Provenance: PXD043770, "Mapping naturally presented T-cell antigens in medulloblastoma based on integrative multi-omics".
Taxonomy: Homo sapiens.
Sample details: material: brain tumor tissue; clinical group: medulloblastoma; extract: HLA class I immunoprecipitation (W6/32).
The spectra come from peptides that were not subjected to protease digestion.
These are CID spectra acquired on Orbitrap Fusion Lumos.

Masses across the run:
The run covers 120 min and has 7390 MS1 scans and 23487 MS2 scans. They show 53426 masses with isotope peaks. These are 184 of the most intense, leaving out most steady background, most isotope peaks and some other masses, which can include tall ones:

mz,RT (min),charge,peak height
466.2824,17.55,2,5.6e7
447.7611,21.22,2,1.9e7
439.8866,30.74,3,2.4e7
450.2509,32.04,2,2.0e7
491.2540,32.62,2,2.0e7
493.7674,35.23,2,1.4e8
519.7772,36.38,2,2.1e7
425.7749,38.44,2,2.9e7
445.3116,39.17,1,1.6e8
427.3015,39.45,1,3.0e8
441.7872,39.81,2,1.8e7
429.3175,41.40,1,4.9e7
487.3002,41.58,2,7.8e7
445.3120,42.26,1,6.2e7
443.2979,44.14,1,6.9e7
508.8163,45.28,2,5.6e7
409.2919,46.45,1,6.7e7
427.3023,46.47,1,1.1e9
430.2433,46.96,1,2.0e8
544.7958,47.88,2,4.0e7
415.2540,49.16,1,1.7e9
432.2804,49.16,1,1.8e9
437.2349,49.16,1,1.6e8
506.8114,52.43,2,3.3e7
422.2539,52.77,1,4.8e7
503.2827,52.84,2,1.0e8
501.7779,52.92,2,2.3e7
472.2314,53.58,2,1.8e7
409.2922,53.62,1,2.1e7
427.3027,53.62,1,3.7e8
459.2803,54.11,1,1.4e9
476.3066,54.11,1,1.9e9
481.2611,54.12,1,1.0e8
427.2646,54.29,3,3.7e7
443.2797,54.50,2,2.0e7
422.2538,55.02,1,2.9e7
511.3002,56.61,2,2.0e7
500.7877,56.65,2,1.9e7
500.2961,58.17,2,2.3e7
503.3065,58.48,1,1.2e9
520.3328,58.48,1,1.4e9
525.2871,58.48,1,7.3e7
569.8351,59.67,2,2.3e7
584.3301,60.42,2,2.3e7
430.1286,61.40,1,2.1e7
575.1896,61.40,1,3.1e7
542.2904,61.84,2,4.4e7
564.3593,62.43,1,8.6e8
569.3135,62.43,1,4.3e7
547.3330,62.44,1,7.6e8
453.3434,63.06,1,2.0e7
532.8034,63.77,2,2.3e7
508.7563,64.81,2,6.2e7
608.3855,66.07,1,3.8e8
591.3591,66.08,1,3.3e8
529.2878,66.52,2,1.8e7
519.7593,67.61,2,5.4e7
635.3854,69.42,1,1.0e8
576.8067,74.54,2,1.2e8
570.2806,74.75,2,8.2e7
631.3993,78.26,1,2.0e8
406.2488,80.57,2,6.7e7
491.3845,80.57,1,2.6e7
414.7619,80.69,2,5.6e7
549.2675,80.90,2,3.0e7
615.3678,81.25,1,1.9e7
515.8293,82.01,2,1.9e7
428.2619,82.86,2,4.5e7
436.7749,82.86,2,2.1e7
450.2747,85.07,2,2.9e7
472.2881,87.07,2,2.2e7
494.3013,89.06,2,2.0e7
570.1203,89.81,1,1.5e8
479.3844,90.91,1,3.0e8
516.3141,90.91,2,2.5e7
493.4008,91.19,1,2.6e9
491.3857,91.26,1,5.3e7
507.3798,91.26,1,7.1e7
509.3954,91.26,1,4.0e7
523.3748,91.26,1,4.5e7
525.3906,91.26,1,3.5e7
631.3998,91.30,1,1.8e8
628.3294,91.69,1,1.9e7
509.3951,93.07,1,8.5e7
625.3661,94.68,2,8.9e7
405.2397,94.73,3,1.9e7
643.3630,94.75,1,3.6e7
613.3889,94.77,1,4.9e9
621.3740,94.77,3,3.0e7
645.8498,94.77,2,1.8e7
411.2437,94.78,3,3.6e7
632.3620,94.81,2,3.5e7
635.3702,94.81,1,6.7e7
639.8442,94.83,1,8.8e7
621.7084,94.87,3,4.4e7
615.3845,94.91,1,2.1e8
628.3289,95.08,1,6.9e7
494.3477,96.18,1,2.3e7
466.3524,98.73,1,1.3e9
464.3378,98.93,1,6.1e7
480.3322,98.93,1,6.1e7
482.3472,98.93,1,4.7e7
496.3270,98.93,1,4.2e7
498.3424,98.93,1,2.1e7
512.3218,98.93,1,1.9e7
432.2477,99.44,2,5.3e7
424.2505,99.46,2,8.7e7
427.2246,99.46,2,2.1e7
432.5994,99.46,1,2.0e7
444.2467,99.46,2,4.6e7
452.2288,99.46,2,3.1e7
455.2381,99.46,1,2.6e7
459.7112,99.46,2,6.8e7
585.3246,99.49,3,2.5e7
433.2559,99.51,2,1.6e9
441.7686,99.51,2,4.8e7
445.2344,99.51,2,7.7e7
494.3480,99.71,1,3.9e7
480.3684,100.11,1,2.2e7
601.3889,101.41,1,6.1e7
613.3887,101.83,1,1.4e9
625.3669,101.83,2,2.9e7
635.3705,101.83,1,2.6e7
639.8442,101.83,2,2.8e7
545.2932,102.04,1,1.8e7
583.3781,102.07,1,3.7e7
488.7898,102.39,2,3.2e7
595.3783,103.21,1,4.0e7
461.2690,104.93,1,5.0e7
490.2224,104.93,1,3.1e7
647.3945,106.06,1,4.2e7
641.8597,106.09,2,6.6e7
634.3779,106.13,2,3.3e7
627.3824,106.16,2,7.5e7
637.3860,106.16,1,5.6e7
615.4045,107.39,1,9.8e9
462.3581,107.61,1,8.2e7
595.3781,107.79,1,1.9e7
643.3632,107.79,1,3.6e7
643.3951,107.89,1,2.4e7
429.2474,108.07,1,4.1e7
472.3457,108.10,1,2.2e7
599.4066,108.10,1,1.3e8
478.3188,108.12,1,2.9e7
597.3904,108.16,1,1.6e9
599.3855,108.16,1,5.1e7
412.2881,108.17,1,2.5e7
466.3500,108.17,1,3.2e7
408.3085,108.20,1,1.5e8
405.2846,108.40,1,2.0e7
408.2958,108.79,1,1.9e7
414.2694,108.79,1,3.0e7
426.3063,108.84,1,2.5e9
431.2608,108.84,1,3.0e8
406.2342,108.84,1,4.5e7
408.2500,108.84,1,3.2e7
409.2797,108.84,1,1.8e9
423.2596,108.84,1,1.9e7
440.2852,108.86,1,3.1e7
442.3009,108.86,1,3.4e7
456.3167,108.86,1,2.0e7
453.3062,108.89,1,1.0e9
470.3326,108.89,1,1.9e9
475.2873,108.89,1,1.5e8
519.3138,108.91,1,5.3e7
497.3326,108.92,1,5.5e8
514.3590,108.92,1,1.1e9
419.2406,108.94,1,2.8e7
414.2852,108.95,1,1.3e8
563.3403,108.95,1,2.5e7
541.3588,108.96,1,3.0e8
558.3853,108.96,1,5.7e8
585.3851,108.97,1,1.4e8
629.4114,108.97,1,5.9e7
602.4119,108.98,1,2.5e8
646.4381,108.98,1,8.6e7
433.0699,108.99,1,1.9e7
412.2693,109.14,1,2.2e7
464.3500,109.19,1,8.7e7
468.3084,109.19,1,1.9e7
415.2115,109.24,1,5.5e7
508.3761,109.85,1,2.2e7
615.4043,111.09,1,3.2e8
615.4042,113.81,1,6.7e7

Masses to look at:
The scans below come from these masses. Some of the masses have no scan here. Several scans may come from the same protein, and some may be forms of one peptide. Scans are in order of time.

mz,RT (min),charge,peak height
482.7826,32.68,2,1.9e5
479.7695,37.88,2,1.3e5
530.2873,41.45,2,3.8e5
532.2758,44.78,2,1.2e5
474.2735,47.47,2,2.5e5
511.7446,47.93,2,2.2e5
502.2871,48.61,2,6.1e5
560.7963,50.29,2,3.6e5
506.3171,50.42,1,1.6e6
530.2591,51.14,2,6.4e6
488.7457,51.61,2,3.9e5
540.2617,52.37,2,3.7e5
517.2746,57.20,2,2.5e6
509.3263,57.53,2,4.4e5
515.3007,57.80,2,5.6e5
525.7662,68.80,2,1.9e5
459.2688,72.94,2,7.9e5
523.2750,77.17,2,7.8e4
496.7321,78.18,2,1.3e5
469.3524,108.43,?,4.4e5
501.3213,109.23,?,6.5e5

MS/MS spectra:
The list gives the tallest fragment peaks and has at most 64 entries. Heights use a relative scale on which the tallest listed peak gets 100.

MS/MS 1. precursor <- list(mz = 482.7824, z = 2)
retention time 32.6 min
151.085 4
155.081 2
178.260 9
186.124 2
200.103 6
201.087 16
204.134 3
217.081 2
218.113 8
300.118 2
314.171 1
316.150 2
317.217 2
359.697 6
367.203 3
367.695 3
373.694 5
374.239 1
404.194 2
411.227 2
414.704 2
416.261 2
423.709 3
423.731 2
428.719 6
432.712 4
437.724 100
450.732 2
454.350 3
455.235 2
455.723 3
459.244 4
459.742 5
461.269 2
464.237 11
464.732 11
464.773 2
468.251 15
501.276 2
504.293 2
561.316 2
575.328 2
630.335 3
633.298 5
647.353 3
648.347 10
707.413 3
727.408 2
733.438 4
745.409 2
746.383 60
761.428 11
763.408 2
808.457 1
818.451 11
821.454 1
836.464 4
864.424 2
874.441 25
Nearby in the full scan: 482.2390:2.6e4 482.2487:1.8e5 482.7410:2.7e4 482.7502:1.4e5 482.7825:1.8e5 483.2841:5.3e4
What each peak is: 204.13 y2 +GK, 317.22 y3 +L, 461.27 y5 +GS, 707.41 y7 +FV, 808.46 y8 +T, 504.29 b4, 561.32 b5 +G, 648.35 b6 +S, 761.43 b7 +L, 818.45 b8 +G, 186.12 y2-H2O, 630.34 b6-H2O, 733.44 a7
Candidates, best first:
1. RTFVGSLGK 90%

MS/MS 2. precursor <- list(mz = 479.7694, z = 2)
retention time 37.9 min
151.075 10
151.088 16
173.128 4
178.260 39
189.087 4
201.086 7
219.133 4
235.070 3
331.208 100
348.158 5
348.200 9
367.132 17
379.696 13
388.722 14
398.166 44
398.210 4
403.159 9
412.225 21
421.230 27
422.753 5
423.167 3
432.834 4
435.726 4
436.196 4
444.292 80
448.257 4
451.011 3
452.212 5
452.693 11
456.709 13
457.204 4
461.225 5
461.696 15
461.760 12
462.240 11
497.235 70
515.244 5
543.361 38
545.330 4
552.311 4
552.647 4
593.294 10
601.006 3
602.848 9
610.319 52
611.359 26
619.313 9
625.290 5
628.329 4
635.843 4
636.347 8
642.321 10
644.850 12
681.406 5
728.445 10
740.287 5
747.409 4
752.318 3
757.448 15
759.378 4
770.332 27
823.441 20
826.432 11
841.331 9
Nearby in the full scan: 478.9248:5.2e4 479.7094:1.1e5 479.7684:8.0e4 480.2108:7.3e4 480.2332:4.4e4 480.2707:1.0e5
What each peak is: 331.21 y3 +GRV, 444.29 y4 +L, 543.36 y5 +V, 728.45 y7 +GQ, 515.24 b5, 628.33 b6 +L, 421.23 b8²⁺ +GR, 398.17 b4-H2O, 497.24 b5-H2O, 610.32 b6-H2O, 823.44 b8-H2O, 412.23 b8-H2O²⁺
Candidates, best first:
1. ETGQVLGRV 95%

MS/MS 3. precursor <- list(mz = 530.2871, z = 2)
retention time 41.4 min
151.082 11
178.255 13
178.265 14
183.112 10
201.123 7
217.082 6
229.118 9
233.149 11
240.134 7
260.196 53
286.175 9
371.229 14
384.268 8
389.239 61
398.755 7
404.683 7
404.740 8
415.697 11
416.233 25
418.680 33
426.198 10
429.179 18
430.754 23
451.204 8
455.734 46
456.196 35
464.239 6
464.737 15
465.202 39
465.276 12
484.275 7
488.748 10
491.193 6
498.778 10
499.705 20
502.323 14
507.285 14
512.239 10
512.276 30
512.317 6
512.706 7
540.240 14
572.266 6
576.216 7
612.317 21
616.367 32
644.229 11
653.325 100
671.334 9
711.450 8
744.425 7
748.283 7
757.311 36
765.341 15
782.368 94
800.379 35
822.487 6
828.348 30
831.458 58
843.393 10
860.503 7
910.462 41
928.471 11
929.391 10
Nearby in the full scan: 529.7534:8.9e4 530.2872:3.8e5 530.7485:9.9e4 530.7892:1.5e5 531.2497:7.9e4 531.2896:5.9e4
What each peak is: 260.20 y2 +KL, 389.24 y3 +E, 502.32 y4 +I, 616.37 y5 +N, 744.43 y6 +Q, 831.46 y7 +S, 416.23 y7²⁺, 229.12 b2 +EV, 671.33 b6, 800.38 b7 +E, 928.47 b8 +K, 464.74 b8²⁺, 371.23 y3-H2O, 426.20 b4-H2O, 540.24 b5-H2O, 653.33 b6-H2O, 782.37 b7-H2O, 910.46 b8-H2O, 455.73 b8-H2O²⁺, 201.12 a2
Candidates, best first:
1. EVSQNIEKL 99%

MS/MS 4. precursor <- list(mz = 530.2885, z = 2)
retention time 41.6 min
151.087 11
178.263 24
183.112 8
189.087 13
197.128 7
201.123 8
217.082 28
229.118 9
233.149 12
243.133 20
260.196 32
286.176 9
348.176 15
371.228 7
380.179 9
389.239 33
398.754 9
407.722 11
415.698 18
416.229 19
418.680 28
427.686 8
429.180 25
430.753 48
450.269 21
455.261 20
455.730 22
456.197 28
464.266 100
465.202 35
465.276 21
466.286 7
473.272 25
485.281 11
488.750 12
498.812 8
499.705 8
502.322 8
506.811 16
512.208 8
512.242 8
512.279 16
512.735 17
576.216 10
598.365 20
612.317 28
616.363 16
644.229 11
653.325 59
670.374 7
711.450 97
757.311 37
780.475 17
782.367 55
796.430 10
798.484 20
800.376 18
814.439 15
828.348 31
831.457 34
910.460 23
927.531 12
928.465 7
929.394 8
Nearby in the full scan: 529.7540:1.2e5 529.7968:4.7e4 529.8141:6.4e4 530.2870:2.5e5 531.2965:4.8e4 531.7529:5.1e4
Same precursor as scan 3 and at about the same time. Shared peaks include scan 3's b7, b8, y2, y3, y4, y5, y7 and y7²⁺.
What each peak is: 260.20 y2 +KL, 389.24 y3 +E, 502.32 y4 +I, 616.36 y5 +N, 831.46 y7 +SQ, 416.23 y7²⁺, 229.12 b2 +EV, 800.38 b7, 928.47 b8 +K, 371.23 y3-H2O, 407.72 y7-NH3²⁺, 653.33 b6-H2O, 782.37 b7-H2O, 910.46 b8-H2O, 455.73 b8-H2O²⁺, 201.12 a2
Candidates, best first:
1. EVSQNIEKL 99%

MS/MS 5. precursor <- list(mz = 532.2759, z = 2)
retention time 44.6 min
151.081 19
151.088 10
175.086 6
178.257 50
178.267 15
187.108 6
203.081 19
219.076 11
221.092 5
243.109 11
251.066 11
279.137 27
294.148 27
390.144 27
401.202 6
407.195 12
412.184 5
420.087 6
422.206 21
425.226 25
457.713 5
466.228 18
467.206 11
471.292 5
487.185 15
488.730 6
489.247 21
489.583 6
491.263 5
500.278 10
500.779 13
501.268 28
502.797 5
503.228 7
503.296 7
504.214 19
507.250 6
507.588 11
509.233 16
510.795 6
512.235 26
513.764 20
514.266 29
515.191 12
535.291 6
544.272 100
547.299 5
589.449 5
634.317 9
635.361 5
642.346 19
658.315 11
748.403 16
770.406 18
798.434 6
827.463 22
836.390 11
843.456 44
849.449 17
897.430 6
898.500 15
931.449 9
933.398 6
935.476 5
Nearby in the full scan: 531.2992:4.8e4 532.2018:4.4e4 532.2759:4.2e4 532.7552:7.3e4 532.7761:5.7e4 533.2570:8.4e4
What each peak is: 294.15 y2 +KM[Oxidation], 422.21 y3 +Q, 535.29 y4 +I, 748.40 y6 +NV, 849.45 y7 +T, 425.23 y7²⁺, 642.35 b6, 770.41 b7 +Q, 898.50 b8 +K, 471.29 y4-CH4SO, 412.18 b4-H2O, 512.24 b5-NH3, 187.11 a2, 500.28 precursor-CH4SO²⁺, 500.78 precursor-CH4SO²⁺ isotope
Candidates, best first:
1. DVTNVIQKM[Oxidation] 99%

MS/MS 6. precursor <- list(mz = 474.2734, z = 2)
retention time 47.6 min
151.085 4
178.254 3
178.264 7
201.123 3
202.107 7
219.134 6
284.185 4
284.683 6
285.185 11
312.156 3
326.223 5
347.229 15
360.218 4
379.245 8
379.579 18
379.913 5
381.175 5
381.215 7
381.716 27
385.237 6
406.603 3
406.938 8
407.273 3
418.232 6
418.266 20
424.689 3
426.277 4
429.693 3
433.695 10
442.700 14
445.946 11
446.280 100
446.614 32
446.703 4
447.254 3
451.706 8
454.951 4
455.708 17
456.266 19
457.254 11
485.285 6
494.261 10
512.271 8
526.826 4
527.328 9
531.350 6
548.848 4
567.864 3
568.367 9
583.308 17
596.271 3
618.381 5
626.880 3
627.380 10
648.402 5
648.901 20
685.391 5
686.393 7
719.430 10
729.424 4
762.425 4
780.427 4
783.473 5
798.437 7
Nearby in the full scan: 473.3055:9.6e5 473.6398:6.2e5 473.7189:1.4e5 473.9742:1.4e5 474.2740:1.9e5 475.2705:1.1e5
What each peak is: 219.13 y2 +SL, 347.23 y3 +K, 418.27 y4 +A, 531.35 y5 +L, 618.38 y6 +S, 719.43 y7 +T, 360.22 y7²⁺, 312.16 b3-H2O, 512.27 b5-H2O, 583.31 b6-H2O, 798.44 b8-H2O, 201.12 a2
Candidates, best first:
1. EVTSLAKSL 99%

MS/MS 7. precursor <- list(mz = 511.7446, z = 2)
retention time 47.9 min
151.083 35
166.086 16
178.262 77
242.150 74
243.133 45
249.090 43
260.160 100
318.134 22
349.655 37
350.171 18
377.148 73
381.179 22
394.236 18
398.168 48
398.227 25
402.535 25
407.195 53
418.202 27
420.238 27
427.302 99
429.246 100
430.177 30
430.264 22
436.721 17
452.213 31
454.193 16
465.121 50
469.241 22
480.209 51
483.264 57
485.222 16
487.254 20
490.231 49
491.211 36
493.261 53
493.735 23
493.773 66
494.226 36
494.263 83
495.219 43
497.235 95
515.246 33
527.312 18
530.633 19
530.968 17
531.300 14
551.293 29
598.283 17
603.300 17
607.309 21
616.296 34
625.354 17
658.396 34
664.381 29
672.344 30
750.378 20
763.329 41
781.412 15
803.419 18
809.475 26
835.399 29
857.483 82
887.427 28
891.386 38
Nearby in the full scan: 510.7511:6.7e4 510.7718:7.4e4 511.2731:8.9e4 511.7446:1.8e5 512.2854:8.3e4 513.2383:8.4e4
What each peak is: 260.16 y2 +QL, 407.20 y3 +M[Oxidation], 607.31 y5 +VT, 515.25 b5, 616.30 b6 +T, 763.33 b7 +M[Oxidation], 891.39 b8 +Q, 242.15 y2-H2O, 243.13 y2-NH3, 490.23 y4-H2O, 491.21 y4-NH3, 398.17 b4-H2O, 497.24 b5-H2O, 598.28 b6-H2O, 487.25 a5, 377.15 int(TM[Oxidation]Q)
Candidates, best first:
1. ETANVTM[Oxidation]QL 99%

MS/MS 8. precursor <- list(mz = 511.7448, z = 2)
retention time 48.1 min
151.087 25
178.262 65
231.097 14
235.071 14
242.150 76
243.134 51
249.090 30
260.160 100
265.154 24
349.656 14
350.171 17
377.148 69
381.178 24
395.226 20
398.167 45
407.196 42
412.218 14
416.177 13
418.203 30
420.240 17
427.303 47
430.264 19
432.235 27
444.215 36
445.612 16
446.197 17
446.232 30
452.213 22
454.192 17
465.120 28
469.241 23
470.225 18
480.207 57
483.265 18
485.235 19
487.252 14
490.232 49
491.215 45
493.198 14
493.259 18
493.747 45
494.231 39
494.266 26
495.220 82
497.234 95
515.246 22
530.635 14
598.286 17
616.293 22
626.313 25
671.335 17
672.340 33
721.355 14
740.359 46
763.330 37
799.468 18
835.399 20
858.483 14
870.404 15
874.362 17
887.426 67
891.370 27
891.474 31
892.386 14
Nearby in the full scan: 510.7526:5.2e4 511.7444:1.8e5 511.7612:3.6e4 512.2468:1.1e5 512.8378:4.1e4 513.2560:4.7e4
Same precursor as scan 7 and at about the same time. Shared peaks include that scan's b5, b6, b7, y2 and y3.
What each peak is: 260.16 y2 +QL, 407.20 y3 +M[Oxidation], 721.36 y6 +NVT, 231.10 b2 +ET, 416.18 b4 +AN, 515.25 b5 +V, 616.29 b6 +T, 763.33 b7 +M[Oxidation], 242.15 y2-H2O, 243.13 y2-NH3, 490.23 y4-H2O, 491.22 y4-NH3, 398.17 b4-H2O, 497.23 b5-H2O, 598.29 b6-H2O, 874.36 b8-NH3, 487.25 a5, 377.15 int(TM[Oxidation]Q)
Candidates, best first:
1. ETANVTM[Oxidation]QL 99%

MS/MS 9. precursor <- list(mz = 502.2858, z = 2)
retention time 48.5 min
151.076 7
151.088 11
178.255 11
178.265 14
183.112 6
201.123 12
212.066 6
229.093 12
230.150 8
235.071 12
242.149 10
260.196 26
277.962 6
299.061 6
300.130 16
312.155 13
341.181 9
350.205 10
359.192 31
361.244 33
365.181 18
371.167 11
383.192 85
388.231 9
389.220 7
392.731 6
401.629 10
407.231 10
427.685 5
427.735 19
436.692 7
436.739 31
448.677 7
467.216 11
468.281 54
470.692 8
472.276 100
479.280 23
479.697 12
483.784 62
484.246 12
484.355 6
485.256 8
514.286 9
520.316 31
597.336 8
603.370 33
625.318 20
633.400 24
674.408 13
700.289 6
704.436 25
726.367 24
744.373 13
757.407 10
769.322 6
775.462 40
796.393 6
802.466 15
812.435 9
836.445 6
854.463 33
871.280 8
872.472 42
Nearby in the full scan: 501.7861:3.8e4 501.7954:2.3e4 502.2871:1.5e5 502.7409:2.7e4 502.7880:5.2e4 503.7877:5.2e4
What each peak is: 260.20 y2 +KI, 407.23 y3 +M[Oxidation], 520.32 y4 +I, 633.40 y5 +I, 704.44 y6 +A, 229.09 b2 +NN, 300.13 b3 +A, 371.17 b4 +A, 484.25 b5 +I, 597.34 b6 +I, 744.37 b7 +M[Oxidation], 872.47 b8 +K, 436.74 b8²⁺, 389.22 y3-H2O, 212.07 b2-NH3, 726.37 b7-H2O, 854.46 b8-H2O, 427.74 b8-H2O²⁺
Candidates, best first:
1. NNAAIIM[Oxidation]KI 99%

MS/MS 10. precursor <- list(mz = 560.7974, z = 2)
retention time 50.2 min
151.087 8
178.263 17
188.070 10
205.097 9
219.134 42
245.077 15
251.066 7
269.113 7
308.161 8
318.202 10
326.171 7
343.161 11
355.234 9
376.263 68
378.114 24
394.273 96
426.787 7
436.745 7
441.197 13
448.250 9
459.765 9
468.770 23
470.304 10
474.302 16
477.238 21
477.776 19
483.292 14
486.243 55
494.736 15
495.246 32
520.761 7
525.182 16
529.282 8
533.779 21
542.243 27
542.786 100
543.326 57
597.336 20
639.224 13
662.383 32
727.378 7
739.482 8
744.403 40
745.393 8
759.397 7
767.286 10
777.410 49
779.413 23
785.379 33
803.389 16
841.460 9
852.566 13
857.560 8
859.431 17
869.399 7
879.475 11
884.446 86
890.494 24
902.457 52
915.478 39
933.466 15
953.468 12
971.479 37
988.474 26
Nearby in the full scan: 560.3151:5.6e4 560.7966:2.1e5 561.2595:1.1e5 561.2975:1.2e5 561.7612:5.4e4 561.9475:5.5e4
What each peak is: 219.13 y2 +SL, 318.20 y3 +V, 474.30 y4 +R, 662.38 y6 +TS, 777.41 y7 +D, 890.49 y8 +I, 803.39 b7, 902.46 b8 +V, 495.25 b9²⁺ +S, 543.33 y5-H2O, 759.40 y7-H2O, 436.75 y8-H2O²⁺, 326.17 b3-H2O, 441.20 b4-H2O, 542.24 b5-H2O, 785.38 b7-H2O, 884.45 b8-H2O, 971.48 b9-H2O, 486.24 b9-H2O²⁺
Candidates, best first:
1. ETIDTSRVSL 99%

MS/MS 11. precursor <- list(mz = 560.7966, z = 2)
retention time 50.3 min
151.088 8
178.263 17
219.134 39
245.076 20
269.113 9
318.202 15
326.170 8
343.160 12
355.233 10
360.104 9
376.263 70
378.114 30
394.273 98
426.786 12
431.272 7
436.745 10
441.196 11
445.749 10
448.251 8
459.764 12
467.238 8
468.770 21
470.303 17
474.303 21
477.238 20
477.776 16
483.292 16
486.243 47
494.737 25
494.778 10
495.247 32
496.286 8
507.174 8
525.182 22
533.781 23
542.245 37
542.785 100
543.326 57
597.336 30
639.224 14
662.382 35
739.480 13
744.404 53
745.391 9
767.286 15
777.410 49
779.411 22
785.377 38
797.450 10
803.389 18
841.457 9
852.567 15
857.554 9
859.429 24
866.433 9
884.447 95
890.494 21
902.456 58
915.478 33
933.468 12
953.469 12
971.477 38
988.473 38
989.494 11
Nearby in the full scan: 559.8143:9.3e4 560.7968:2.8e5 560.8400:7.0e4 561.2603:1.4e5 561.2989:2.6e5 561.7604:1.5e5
The same precursor as scan 10 and at about the same time. Recurring here: that scan's b8, b9²⁺, y2, y3, y4, y6, y7 and y8.
What each peak is: 219.13 y2 +SL, 318.20 y3 +V, 474.30 y4 +R, 662.38 y6 +TS, 777.41 y7 +D, 890.49 y8 +I, 445.75 y8²⁺, 803.39 b7, 902.46 b8 +V, 989.49 b9 +S, 495.25 b9²⁺, 543.33 y5-H2O, 436.75 y8-H2O²⁺, 326.17 b3-H2O, 441.20 b4-H2O, 542.25 b5-H2O, 785.38 b7-H2O, 884.45 b8-H2O, 971.48 b9-H2O, 486.24 b9-H2O²⁺
Candidates, best first:
1. ETIDTSRVSL 99%

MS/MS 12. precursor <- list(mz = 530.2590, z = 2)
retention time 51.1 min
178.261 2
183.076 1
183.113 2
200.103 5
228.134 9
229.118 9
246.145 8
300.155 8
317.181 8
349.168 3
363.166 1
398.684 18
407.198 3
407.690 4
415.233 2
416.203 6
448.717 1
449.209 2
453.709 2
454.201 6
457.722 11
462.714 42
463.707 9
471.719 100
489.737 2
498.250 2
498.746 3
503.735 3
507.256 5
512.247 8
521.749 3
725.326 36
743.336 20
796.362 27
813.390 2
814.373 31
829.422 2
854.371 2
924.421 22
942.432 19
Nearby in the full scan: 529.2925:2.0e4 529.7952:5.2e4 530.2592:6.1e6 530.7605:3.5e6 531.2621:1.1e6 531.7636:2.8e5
What each peak is: 246.15 y2 +QV, 317.18 y3 +A, 829.42 y7, 743.34 b6, 814.37 b7 +A, 407.69 b7²⁺, 942.43 b8 +Q, 471.72 b8²⁺, 228.13 y2-H2O, 229.12 y2-NH3, 300.16 y3-NH3, 725.33 b6-H2O, 363.17 b6-H2O²⁺, 796.36 b7-H2O, 398.68 b7-H2O²⁺, 924.42 b8-H2O, 462.71 b8-H2O²⁺, 521.75 precursor-NH3²⁺, 200.10 int(AQ)
Candidates, best first:
1. ETFHDIAQV 99%

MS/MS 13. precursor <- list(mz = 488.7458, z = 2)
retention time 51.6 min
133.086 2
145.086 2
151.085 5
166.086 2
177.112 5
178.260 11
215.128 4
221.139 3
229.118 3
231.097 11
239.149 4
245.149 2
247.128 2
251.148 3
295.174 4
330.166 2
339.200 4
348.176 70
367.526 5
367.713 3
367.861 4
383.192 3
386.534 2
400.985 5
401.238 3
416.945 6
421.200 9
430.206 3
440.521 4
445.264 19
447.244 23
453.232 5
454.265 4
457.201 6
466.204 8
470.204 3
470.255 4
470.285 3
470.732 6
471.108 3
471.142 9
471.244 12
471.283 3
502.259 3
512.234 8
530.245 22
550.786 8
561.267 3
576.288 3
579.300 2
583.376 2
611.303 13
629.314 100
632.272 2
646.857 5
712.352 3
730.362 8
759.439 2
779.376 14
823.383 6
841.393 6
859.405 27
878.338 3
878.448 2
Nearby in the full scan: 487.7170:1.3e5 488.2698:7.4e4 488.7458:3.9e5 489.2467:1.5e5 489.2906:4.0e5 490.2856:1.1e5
What each peak is: 247.13 y2 +EV, 348.18 y3 +T, 447.24 y4 +V, 576.29 y5 +E, 231.10 b2 +ET, 330.17 b3 +V, 530.25 b5 +AE, 629.31 b6 +V, 730.36 b7 +T, 859.41 b8 +E, 229.12 y2-H2O, 383.19 b4-H2O, 512.23 b5-H2O, 611.30 b6-H2O, 712.35 b7-H2O, 841.39 b8-H2O
Candidates, best first:
1. ETVAEVTEV 99%

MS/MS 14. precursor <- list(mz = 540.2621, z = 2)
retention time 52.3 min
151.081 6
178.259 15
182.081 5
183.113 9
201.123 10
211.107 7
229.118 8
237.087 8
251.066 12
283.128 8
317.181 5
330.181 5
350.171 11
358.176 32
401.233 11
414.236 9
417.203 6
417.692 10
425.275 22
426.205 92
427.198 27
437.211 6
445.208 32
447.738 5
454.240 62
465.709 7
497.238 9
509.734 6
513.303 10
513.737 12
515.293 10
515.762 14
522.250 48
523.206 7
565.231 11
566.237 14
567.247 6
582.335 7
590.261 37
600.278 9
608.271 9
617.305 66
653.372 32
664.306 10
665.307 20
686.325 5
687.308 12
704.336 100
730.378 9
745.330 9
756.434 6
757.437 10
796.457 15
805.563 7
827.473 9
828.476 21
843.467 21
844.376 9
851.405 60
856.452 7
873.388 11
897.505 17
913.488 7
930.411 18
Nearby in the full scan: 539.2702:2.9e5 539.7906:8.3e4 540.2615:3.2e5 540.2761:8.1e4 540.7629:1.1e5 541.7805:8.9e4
What each peak is: 317.18 y3 +QGL, 454.24 y4 +H, 617.31 y5 +Y, 704.34 y6 +S, 851.41 y7 +F, 426.21 y7²⁺, 229.12 b2 +EV, 437.21 y4-NH3, 600.28 y5-NH3, 686.33 y6-H2O, 687.31 y6-NH3, 417.20 y7-H2O²⁺, 417.69 y7-NH3²⁺, 211.11 b2-H2O, 358.18 b3-H2O, 445.21 b4-H2O, 608.27 b5-H2O, 745.33 b6-H2O, 873.39 b7-H2O, 930.41 b8-H2O, 465.71 b8-H2O²⁺, 201.12 a2, 497.24 int(VFSY)
Candidates, best first:
1. EVFSYHQGL 99%

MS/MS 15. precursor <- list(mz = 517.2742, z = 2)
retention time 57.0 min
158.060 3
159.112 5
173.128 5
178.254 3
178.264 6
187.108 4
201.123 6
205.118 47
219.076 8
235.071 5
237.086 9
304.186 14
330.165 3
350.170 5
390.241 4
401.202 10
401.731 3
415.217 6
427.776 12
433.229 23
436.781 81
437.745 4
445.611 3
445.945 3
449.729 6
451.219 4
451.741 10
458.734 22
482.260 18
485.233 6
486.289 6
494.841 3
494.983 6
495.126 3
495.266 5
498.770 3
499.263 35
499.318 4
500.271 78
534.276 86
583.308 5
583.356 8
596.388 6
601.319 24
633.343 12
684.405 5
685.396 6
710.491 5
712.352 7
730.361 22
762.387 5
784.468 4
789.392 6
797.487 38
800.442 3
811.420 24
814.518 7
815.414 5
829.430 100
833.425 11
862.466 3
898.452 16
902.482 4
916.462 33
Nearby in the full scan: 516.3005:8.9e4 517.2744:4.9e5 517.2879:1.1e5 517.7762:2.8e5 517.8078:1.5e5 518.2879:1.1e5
What each peak is: 205.12 y2 +SV, 304.19 y3 +V, 433.23 y4 +E, 534.28 y5 +T, 633.34 y6 +V, 762.39 y7 +E, 833.43 y8 +A, 201.12 b2 +TV, 401.20 b4 +AE, 500.27 b5 +V, 601.32 b6 +T, 730.36 b7 +E, 829.43 b8 +V, 916.46 b9 +S, 187.11 y2-H2O, 415.22 y4-H2O, 815.41 y8-H2O, 482.26 b5-H2O, 583.31 b6-H2O, 712.35 b7-H2O, 811.42 b8-H2O, 898.45 b9-H2O, 173.13 a2, 330.17 int(EVT)
Candidates, best first:
1. TVAEVTEVSV 99%

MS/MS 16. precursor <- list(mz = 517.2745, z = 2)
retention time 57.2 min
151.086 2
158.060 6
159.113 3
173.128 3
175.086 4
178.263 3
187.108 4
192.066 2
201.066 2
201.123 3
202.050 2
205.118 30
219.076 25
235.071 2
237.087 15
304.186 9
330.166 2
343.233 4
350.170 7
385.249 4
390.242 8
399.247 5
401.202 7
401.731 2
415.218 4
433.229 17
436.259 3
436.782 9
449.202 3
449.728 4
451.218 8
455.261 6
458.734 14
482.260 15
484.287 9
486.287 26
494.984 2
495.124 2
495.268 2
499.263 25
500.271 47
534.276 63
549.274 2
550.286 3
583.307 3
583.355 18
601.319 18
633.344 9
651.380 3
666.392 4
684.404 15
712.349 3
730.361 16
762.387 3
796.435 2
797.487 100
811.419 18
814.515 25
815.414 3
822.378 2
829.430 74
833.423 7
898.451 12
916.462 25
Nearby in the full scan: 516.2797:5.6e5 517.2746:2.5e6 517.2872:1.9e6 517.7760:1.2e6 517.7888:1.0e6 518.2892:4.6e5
Same precursor as scan 15 and at about the same time. Recurring here: scan 15's b9, y2, y3, y4, y5, y6, y7 and y8.
What each peak is: 205.12 y2 +SV, 304.19 y3 +V, 433.23 y4 +E, 534.28 y5 +T, 633.34 y6 +V, 762.39 y7 +E, 833.42 y8 +A, 201.12 b2 +TV, 401.20 b4 +AE, 500.27 b5 +V, 601.32 b6 +T, 730.36 b7 +E, 829.43 b8 +V, 916.46 b9 +S, 187.11 y2-H2O, 415.22 y4-H2O, 815.41 y8-H2O, 482.26 b5-H2O, 583.31 b6-H2O, 712.35 b7-H2O, 811.42 b8-H2O, 898.45 b9-H2O, 173.13 a2, 330.17 int(EVT)
Candidates, best first:
1. TVAEVTEVSV 99%

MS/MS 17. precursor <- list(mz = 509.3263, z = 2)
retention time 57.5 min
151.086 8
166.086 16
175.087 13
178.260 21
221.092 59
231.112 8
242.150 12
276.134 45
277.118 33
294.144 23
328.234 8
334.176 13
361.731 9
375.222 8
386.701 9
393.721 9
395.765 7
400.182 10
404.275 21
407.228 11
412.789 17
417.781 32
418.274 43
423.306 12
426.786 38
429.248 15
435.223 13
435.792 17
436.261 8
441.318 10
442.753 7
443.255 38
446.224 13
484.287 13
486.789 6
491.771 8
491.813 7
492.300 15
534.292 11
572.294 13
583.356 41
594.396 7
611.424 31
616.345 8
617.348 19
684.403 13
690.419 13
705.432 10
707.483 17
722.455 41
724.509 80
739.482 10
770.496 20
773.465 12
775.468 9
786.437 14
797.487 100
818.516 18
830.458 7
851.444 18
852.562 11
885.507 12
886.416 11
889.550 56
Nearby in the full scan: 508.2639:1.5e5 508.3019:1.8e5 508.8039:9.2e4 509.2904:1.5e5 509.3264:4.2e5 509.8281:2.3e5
What each peak is: 166.09 y1 +F, 294.14 y2 +Q, 407.23 y3 +I, 690.42 y6 +IGL, 818.52 y7 +K, 889.55 y8 +A, 328.23 b3 +KAK, 441.32 b4 +I, 611.42 b6 +GL, 724.51 b7 +I, 852.56 b8 +Q, 426.79 b8²⁺, 276.13 y2-H2O, 277.12 y2-NH3, 423.31 b4-H2O, 594.40 b6-NH3, 707.48 b7-NH3, 417.78 b8-H2O²⁺, 418.27 b8-NH3²⁺
Candidates, best first:
1. KAKIGLIQF 99%

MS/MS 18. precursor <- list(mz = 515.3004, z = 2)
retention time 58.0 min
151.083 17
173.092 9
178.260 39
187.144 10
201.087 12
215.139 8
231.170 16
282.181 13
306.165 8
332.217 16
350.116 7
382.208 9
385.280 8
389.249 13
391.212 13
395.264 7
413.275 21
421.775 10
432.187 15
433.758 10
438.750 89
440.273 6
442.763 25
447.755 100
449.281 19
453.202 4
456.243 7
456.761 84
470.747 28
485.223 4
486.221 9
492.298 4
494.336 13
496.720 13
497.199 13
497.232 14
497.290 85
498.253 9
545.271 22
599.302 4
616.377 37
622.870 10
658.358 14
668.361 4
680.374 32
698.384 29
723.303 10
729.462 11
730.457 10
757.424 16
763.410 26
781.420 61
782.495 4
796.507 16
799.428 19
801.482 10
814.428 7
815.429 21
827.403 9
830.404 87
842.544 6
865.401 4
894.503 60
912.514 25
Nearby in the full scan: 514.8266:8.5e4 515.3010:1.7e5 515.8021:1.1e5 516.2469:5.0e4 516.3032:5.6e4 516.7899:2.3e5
What each peak is: 231.17 y2 +LV, 332.22 y3 +T, 801.48 y7, 698.38 b6, 799.43 b7 +T, 912.51 b8 +L, 456.76 b8²⁺, 680.37 b6-H2O, 781.42 b7-H2O, 391.21 b7-H2O²⁺, 894.50 b8-H2O, 447.76 b8-H2O²⁺
Candidates, best first:
1. EVARLETLV 99%
Likely interfering peptide: AEGDLIEHF (2+), giving 201.09 b2, 432.19 y3, 486.22 b5, 545.27 y4, 599.30 b6, 658.36 y5, 830.40 y7, 865.40 b8

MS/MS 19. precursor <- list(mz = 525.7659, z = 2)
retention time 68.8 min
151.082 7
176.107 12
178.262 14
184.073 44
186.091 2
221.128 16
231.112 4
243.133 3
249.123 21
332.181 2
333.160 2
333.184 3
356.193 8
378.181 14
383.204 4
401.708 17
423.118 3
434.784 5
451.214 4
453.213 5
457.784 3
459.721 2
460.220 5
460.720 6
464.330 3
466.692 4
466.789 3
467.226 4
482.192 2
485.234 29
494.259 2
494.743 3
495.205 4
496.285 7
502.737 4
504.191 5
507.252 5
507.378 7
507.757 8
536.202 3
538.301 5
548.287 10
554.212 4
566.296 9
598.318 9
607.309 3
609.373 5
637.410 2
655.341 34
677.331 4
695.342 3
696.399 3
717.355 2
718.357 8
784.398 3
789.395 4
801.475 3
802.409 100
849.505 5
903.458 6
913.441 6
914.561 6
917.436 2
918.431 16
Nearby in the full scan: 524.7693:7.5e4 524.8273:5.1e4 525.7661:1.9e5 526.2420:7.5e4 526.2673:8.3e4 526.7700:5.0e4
What each peak is: 356.19 y3 +SHI, 485.23 y4 +E, 598.32 y5 +I, 655.34 y6 +G, 802.41 y7 +F, 401.71 y7²⁺, 903.46 y8 +T, 249.12 b2 +FT, 453.21 b4 +FG, 566.30 b5 +I, 695.34 b6 +E, 460.22 b8²⁺ +SH, 467.23 y4-H2O, 784.40 y7-H2O, 231.11 b2-H2O, 378.18 b3-H2O, 548.29 b5-H2O, 677.33 b6-H2O, 451.21 b8-H2O²⁺, 221.13 a2, 538.30 a5, 460.72 b8²⁺ isotope
Candidates, best first:
1. FTFGIESHI 99%
Likely interfering peptide: EIAQFQAEL (2+), giving 243.13 b2, 332.18 y3, 607.31 y5, 717.36 b6, 917.44 b8

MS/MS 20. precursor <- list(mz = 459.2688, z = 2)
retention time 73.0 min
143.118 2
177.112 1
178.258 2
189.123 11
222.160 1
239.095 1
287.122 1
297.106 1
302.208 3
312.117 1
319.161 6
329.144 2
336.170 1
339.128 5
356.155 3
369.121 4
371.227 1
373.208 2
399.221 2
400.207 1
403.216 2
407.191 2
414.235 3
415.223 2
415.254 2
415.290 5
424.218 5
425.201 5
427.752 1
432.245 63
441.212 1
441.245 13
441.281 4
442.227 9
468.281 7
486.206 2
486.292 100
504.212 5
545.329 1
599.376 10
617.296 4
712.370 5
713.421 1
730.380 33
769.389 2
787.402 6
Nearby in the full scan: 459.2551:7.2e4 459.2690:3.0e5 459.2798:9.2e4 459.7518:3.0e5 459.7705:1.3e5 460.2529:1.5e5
What each peak is: 319.16 y3 +NSV, 432.25 y4 +L, 545.33 y5 +I, 373.21 b4, 486.29 b5 +I, 599.38 b6 +L, 713.42 b7 +N, 414.24 y4-H2O, 415.22 y4-NH3, 468.28 b5-H2O
Candidates, best first:
1. STIAILNSV 99%
Likely interfering peptide: EVAGM[Oxidation]LIGL (2+), giving 189.12 y2, 302.21 y3, 415.29 y4, 504.21 b5, 617.30 b6, 730.38 b7, 787.40 b8

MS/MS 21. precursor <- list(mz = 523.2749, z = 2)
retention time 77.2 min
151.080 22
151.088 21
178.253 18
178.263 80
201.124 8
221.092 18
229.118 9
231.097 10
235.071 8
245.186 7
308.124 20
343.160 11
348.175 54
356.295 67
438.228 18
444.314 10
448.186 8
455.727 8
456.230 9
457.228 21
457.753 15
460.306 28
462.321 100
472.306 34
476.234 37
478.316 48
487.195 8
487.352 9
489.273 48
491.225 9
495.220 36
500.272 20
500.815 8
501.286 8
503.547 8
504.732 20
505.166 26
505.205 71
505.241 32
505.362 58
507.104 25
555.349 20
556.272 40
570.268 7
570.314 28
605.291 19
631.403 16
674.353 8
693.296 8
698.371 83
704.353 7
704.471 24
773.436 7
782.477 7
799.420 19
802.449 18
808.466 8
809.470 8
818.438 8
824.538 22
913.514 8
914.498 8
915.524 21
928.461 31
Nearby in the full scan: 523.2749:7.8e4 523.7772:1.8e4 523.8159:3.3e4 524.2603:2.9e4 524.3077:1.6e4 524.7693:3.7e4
What each peak is: 348.18 y3 +TEV, 476.23 y4 +Q, 704.35 y6 +DL, 229.12 b2 +DI, 457.23 b4 +ID, 570.31 b5 +L, 698.37 b6 +Q, 799.42 b7 +T, 928.46 b8 +E, 201.12 a2
Candidates, best first:
1. DIIDLQTEV 99%

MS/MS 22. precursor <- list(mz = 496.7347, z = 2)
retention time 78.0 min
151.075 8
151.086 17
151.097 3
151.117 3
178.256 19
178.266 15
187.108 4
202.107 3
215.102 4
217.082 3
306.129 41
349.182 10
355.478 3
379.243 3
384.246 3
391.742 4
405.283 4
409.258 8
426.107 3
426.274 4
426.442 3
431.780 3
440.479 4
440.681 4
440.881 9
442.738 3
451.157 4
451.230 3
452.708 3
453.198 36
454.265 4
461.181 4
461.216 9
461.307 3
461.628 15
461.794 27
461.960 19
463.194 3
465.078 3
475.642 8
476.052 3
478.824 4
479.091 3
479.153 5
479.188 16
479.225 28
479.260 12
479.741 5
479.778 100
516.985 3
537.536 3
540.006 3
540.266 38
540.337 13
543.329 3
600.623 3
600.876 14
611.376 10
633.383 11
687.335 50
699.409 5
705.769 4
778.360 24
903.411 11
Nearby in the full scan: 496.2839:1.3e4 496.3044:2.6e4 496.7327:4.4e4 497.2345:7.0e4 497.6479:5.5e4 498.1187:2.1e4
What each peak is: 306.13 y3 +SEA, 453.20 y4 +F, 778.36 y7 +PDI, 215.10 b2 +DV, 540.27 b5 +PDI, 687.34 b6 +F, 903.41 b8 +SE, 187.11 a2
Candidates, best first:
1. DVPDIFSEA 75%

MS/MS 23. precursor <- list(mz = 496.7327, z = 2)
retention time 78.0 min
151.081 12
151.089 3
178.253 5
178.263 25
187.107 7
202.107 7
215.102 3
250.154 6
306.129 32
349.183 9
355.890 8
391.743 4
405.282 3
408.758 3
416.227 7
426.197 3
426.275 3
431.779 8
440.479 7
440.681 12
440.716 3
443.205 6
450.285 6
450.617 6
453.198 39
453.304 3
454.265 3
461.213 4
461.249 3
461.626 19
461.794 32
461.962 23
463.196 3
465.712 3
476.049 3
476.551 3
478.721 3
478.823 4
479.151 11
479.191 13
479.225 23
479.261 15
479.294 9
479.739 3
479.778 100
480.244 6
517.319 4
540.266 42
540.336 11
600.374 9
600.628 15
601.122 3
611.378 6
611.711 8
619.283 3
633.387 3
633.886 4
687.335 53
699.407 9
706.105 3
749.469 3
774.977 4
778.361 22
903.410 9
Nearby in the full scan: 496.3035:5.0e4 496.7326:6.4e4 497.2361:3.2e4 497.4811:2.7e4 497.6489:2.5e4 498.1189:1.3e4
What each peak is: 306.13 y3 +SEA, 453.20 y4 +F, 778.36 y7 +PDI, 215.10 b2 +DV, 540.27 b5 +PDI, 687.34 b6 +F, 903.41 b8 +SE, 187.11 a2
Candidates, best first:
1. DVPDIFSEA 95%

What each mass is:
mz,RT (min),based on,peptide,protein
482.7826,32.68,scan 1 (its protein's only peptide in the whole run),RTFVGSLGK,ZNF770 (rests on one peptide)
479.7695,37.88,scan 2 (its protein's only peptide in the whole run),ETGQVLGRV,DCAF7 (rests on one peptide)
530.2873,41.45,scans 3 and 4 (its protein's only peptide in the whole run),EVSQNIEKL,FNBP1 (rests on one peptide)
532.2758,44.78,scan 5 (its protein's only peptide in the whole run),DVTNVIQKM[Oxidation],IPO8 (rests on one peptide)
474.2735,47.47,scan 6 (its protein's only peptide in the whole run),EVTSLAKSL,TCEA1 (rests on one peptide)
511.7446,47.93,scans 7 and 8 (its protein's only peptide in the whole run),ETANVTM[Oxidation]QL,PGF (rests on one peptide)
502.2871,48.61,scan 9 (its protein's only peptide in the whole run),NNAAIIM[Oxidation]KI,GMFB (rests on one peptide)
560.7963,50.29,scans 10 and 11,ETIDTSRVSL,ADPGK
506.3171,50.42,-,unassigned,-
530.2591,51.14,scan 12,ETFHDIAQV,ADPGK
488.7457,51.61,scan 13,ETVAEVTEV,SPARC
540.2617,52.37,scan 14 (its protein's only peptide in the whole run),EVFSYHQGL,FARSA (rests on one peptide)
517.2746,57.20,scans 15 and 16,TVAEVTEVSV,SPARC
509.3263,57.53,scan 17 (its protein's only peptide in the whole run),KAKIGLIQF,CCT4 (rests on one peptide)
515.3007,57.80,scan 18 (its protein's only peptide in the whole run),EVARLETLV,NUMA1 (rests on one peptide)
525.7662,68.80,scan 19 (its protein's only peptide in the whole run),FTFGIESHI,TBL1Y (or a close relative) (rests on one peptide)
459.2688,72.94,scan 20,STIAILNSV,NCAPD3
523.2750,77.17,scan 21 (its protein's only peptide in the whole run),DIIDLQTEV,ADGRB1 (rests on one peptide)
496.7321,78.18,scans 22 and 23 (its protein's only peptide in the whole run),DVPDIFSEA,GTDC1 (rests on one peptide)
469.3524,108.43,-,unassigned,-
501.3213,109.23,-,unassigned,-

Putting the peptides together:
- Scans 10, 11 and 12: 2 peptides of ADP-dependent glucokinase (ADPGK, Q9BRR6). These scans cover residues 137-145 and 418-427 of its 497 residues.
- Scans 13, 15 and 16: 2 peptides of SPARC (SPARC, P09486). These scans cover residues 33-43 of its 303 residues.